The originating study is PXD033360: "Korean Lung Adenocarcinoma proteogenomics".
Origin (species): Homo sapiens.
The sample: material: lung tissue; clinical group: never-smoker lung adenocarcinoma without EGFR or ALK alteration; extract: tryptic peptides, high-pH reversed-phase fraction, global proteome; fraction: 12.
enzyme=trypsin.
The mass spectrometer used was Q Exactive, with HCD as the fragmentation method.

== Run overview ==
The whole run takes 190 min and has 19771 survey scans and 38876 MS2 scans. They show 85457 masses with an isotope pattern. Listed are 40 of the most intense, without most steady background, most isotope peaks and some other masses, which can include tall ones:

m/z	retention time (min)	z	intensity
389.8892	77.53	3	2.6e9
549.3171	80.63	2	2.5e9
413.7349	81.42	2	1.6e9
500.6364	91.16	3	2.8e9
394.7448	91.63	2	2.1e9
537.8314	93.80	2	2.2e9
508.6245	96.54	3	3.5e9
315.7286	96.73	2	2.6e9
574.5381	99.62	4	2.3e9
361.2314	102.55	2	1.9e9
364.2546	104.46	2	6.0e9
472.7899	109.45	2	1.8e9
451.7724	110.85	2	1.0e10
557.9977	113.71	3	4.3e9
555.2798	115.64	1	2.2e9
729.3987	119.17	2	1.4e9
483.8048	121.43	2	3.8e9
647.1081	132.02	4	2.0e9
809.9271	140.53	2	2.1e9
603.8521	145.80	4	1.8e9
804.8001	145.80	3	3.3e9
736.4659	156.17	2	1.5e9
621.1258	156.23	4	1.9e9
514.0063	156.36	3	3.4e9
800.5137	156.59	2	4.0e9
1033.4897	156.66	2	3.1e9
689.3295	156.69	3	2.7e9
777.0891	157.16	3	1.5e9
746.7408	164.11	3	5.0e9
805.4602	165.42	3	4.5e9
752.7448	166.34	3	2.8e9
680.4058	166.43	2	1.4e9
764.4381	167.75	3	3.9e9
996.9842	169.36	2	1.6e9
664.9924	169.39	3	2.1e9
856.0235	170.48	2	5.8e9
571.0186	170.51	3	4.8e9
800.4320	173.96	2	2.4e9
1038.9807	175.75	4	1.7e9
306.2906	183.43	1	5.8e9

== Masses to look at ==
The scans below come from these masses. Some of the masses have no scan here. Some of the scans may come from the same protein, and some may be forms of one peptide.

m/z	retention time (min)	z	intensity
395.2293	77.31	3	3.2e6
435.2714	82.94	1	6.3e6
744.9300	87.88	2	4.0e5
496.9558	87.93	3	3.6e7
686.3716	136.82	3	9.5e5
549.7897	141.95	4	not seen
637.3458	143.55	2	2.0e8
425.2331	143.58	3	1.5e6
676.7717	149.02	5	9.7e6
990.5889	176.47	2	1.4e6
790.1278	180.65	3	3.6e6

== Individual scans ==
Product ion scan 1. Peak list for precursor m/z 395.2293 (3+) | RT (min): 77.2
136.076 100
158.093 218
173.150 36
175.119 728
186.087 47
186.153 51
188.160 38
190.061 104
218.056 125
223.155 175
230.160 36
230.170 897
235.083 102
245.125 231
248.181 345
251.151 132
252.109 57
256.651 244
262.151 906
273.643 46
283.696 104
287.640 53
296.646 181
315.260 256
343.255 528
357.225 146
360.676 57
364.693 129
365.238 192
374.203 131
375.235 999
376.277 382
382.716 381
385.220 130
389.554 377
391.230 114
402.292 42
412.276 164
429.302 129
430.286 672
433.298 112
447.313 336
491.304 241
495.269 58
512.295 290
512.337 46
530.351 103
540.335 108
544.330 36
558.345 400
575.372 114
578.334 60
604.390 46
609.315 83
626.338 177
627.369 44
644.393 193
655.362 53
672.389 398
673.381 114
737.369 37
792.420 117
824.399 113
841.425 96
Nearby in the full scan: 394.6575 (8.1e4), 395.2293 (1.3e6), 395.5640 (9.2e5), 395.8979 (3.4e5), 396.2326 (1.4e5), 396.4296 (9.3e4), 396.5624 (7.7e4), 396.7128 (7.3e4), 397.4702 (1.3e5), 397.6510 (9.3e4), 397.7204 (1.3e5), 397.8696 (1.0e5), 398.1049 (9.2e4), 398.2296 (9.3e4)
Top candidate: [+229.1629]-LSQNHISR (99%)
Source protein: Prolargin (PRELP, P51888)
Fragment ions: y1 175.119, y2 262.151, y3 375.235, y4 512.295, y4^2+ 256.651, y5 626.338, y7 841.425, b1 343.255, b2 430.286, b3 558.345, b4 672.389, y1-17 158.093, y2-17 245.125, y3-18 357.225, y4-17 495.269, y5-17 609.315, y6-17 737.369, y7-17 824.399, b2-18 412.276, b3-18 540.335, b4-17 655.362, b5-17 792.420, a1 315.260, a2 402.292, a3 530.351, a4 644.393, precursor-17^3+ 389.554, HI-28 internal 223.155, HI internal 251.151, NH internal 252.109, cleaved tag 230.170

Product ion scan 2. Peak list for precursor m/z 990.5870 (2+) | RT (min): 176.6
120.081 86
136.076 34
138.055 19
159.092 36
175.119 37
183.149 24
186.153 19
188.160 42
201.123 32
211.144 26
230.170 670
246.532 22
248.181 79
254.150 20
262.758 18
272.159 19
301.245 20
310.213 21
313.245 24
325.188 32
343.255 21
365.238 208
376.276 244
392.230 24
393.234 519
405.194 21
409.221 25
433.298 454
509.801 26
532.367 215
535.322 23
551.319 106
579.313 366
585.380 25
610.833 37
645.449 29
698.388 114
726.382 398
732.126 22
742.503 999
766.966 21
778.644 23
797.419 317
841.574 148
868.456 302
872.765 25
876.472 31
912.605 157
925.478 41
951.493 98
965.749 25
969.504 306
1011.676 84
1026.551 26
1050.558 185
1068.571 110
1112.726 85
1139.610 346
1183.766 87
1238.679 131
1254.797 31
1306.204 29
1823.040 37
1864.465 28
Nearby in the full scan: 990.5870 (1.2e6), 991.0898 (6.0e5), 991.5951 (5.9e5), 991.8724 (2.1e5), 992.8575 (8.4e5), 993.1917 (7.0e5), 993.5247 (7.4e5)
Top candidate: [+229.1629]-YWFAATVAVPLVGK[+229.1629] (99%)
Source protein: Derlin-1 (DERL1, Q9BUN8)
Fragment ions: y1 376.276, y2 433.298, y3 532.367, y4 645.449, y5 742.503, y6 841.574, y7 912.605, y8 1011.676, y9 1112.726, y10 1183.766, y11 1254.797, b1 393.234, b2 579.313, b3 726.382, b4 797.419, b5 868.456, b6 969.504, b7 1068.571, b8 1139.610, b9 1238.679, b6-18 951.493, b7-18 1050.558, a1 365.238, a2 551.319, a3 698.388, PL-28 internal 183.149, TV internal 201.123, PL internal 211.144, ATV-18 internal 254.150, ATV internal 272.159, VPL internal 310.213, WFA internal 405.194, imm. F 120.081, imm. Y 136.076, imm. W 159.092, cleaved tag 230.170

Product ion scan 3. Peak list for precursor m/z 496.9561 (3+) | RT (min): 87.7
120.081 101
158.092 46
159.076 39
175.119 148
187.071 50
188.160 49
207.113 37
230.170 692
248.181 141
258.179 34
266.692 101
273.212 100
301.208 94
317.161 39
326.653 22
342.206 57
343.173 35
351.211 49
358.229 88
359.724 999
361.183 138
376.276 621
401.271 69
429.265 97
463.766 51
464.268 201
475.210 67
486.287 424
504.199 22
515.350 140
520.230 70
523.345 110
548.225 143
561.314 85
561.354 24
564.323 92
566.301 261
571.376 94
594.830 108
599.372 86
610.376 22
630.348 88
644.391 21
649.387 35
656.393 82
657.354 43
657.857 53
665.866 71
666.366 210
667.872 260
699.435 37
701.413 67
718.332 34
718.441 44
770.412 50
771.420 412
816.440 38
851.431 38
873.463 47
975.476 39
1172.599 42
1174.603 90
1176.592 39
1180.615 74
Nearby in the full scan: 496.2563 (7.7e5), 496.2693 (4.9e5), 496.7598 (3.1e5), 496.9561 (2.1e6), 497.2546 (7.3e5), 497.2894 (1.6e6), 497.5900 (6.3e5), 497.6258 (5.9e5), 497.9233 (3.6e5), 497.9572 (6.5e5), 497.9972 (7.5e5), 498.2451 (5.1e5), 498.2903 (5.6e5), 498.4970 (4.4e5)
Top candidate: [+229.1629]-AGAGLGDGERK[+229.1629] (99%)
Source protein: Serrate RNA effector molecule homolog (SRRT, Q9BXP5)
Fragment ions: y1 376.276, y2^2+ 266.692, y4 718.441, y4^2+ 359.724, y10^2+ 594.830, b1 301.208, b2 358.229, b3 429.265, b4 486.287, b5 599.372, b6 656.393, b7 771.420, y2-17 515.350, y2-17^2+ 258.179, y3-17 644.391, y4-17 701.413, y4-17^2+ 351.211, y5-17 816.440, y6-17 873.463, a1 273.212, a3 401.271, a5 571.376, GE-28 internal 159.076, GE internal 187.071, GER internal 343.173, cleaved tag 230.170

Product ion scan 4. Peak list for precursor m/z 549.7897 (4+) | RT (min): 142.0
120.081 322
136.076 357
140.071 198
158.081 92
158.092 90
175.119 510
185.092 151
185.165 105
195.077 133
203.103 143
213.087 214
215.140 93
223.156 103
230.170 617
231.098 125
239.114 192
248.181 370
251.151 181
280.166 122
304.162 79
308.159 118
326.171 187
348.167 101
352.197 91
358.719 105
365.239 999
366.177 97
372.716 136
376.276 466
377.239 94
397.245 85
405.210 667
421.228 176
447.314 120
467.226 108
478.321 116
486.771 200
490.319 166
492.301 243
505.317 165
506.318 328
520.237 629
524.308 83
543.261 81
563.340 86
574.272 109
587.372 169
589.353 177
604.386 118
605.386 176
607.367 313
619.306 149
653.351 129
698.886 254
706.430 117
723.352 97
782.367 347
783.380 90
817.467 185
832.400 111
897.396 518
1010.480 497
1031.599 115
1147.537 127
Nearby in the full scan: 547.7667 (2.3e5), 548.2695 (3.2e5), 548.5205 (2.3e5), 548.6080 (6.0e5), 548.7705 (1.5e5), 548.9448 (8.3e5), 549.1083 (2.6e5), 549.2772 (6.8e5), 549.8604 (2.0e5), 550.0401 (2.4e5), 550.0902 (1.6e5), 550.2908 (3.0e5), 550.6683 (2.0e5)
Top candidate: [+229.1629]-ETLVYLTHLDYVDTER (99%)
Source protein: Exportin-1 (XPO1, O14980)
Fragment ions: y1 175.119, y2 304.162, y3 405.210, y4 520.237, y5 619.306, y6 782.367, y7 897.396, y8 1010.480, y9 1147.537, y9^2+ 574.272, y1-17 158.092, b5-18 817.467, b7-18 1031.599, b10-18^2+ 698.886, LTH internal 352.197, HLD internal 366.177, THLD internal 467.226, imm. Y 136.076, cleaved tag 230.170

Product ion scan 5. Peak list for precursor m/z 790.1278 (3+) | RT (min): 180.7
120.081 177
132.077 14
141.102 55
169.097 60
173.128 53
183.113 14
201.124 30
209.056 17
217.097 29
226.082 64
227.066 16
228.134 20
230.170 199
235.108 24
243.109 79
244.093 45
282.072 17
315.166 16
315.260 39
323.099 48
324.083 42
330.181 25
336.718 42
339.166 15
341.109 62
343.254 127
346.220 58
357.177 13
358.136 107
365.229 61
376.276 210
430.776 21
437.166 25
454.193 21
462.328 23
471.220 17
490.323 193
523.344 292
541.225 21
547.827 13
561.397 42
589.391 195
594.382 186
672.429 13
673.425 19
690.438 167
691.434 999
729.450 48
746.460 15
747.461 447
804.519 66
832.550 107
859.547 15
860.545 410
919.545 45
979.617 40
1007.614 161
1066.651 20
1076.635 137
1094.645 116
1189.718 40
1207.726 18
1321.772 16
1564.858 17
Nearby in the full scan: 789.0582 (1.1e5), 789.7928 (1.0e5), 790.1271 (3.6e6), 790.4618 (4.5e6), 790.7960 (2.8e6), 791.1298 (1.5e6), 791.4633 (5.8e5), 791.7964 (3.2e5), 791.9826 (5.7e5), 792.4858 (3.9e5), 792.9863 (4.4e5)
Top candidate: [+229.1629]-LFVTGLFSLNQDIPAFK[+229.1629] (99%)
Source protein: Exportin-1 (XPO1, O14980)
Fragment ions: y1 376.276, y2 523.344, y3 594.382, y4 691.434, y4^2+ 346.220, y5 804.519, y6 919.545, b1 343.254, b2 490.323, b3 589.391, b4 690.438, b5 747.461, b6 860.545, b7 1007.614, b8 1094.645, b9 1207.726, b10 1321.772, b12 1564.858, y4-18 673.425, b4-18 672.429, b5-18 729.450, b8-18 1076.635, b9-18 1189.718, a1 315.260, a2 462.328, a3 561.397, a6 832.550, a7 979.617, a8 1066.651, PA-28 internal 141.102, PA internal 169.097, VT-28 internal 173.128, VT-18 internal 183.113, VT internal 201.124, FS-18 internal 217.097, LN internal 228.134, FS internal 235.108, NQ internal 243.109, QD internal 244.093, SLN internal 315.166, QDI internal 357.177, NQD internal 358.136, LNQD internal 471.220, imm. F 120.081, cleaved tag 230.170

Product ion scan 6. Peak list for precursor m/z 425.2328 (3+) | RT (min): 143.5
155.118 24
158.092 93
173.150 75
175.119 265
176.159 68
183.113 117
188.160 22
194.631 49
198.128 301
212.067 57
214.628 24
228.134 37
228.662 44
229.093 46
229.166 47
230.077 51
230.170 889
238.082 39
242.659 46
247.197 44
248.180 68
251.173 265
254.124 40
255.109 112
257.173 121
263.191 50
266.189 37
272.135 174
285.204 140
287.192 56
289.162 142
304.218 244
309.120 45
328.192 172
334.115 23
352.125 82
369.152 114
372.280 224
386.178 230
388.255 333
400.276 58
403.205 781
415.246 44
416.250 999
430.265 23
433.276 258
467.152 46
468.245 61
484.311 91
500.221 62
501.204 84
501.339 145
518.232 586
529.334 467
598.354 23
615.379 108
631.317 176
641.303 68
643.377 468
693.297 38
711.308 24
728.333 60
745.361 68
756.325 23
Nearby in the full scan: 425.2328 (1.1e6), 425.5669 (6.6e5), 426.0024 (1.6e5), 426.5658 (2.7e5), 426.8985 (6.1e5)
Top candidate: [+229.1629]-WINLDNNR (99%)
Source protein: Prolargin (PRELP, P51888)
Fragment ions: y1 175.119, y2 289.162, y3 403.205, y4 518.232, y5 631.317, y6 745.361, b1 416.250, b2 529.334, b3 643.377, y1-17 158.092, y2-17 272.135, y3-17 386.178, y4-18 500.221, y4-17 501.204, y6-17 728.333, a1 388.255, a2 501.339, a3 615.379, IN internal 228.134, NN internal 229.093, DN internal 230.077, cleaved tag 230.170

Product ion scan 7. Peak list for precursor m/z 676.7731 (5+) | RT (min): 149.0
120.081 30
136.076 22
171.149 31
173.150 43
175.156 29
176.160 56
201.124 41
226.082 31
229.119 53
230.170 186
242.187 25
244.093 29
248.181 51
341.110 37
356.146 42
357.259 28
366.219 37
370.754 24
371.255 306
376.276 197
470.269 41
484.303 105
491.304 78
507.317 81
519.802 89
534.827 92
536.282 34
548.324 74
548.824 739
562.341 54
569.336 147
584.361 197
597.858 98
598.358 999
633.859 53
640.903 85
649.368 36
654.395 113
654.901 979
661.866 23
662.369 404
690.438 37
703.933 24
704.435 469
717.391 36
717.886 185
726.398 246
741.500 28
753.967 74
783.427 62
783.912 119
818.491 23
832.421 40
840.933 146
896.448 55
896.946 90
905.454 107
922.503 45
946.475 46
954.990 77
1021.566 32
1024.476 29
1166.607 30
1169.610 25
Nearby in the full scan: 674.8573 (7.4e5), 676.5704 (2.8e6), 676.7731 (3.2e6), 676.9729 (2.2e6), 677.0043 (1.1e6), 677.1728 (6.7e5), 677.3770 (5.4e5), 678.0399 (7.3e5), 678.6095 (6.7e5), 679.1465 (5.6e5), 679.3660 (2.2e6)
Top candidate: [+229.1629]-M[+15.9949]AK[+229.1629]PEEVLVVENDQGEVVREFMK[+229.1629] (99%)
Source protein: Exportin-1 (XPO1, O14980)
Fragment ions: y1 376.276, y2 507.317, y4 783.427, y5^2+ 470.269, y6^2+ 519.802, y7^2+ 569.336, y8^2+ 633.859, y9^2+ 662.369, y10^2+ 726.398, y11^2+ 783.912, y12^2+ 840.933, y13^2+ 905.454, y14^2+ 954.990, y5-17 922.503, y6-17 1021.566, y10-18^2+ 717.391, y10-17^2+ 717.886, y12-17^2+ 832.421, y13-18^2+ 896.448, y13-17^2+ 896.946, y14-17^2+ 946.475, y18-17^2+ 1166.607, b3-64 741.500, PEE internal 356.146, K[+229.1629]PE internal 584.361, imm. F 120.081, cleaved tag 230.170

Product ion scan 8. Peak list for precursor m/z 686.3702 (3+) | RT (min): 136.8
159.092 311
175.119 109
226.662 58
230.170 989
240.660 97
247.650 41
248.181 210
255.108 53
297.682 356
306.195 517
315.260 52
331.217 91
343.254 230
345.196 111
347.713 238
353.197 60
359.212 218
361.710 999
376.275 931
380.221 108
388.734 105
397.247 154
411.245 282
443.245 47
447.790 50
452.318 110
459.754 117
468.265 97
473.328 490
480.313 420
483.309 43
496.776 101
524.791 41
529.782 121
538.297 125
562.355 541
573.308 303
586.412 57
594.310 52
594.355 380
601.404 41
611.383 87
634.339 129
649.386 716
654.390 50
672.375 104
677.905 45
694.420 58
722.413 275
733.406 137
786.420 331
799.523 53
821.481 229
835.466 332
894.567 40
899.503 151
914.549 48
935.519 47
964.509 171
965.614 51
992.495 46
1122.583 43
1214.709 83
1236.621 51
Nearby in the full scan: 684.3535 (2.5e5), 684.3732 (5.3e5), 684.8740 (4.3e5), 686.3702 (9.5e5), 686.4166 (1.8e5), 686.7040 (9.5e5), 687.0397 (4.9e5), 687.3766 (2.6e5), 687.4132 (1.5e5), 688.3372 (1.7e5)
Top candidate: [+229.1629]-LHNQVNGTEWSWK[+229.1629] (99%)
Source protein: Exportin-1 (XPO1, O14980)
Fragment ions: y1 376.275, y2 562.355, y3 649.386, y4 835.466, y5 964.509, y7 1122.583, y8 1236.621, b1 343.254, b2 480.313, b2^2+ 240.660, b3 594.355, b3^2+ 297.682, b4 722.413, b4^2+ 361.710, b5 821.481, b5^2+ 411.245, b6 935.519, b6^2+ 468.265, b7^2+ 496.776, b4-17^2+ 353.197, b6-17^2+ 459.754, b8-18^2+ 538.297, a1 315.260, a2 452.318, a4 694.420, imm. W 159.092, cleaved tag 230.170
Looks chimeric with: [+229.1629]-DFAAVEEVAPAK[+229.1629]PPR [z=3] - y1 175.119, b4 634.339, b5 733.406, y6 894.567, y7 965.614

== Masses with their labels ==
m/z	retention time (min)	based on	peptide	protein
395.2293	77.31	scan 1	[+229.1629]-LSQNHISR	PRELP
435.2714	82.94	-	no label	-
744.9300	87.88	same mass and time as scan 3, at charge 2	[+229.1629]-AGAGLGDGERK[+229.1629]	SRRT
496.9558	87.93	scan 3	[+229.1629]-AGAGLGDGERK[+229.1629]	SRRT
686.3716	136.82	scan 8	[+229.1629]-LHNQVNGTEWSWK[+229.1629]	XPO1
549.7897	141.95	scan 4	[+229.1629]-ETLVYLTHLDYVDTER	XPO1
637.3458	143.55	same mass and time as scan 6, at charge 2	[+229.1629]-WINLDNNR	PRELP
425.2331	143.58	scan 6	[+229.1629]-WINLDNNR	PRELP
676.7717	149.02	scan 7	[+229.1629]-M[+15.9949]AK[+229.1629]PEEVLVVENDQGEVVREFMK[+229.1629]	XPO1
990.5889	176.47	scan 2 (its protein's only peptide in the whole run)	[+229.1629]-YWFAATVAVPLVGK[+229.1629]	DERL1 (rests on one peptide)
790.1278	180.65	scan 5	[+229.1629]-LFVTGLFSLNQDIPAFK[+229.1629]	XPO1

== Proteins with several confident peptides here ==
- Scans 1 and 6: 2 peptides of Prolargin (PRELP, P51888). These scans cover residues 130-137 and 178-185 of its 382 residues.
- Scans 4, 5, 7 and 8: 4 peptides of Exportin-1 (XPO1, O14980). These scans cover residues 424-446, 459-474, 480-492 and 996-1012 of its 1071 residues.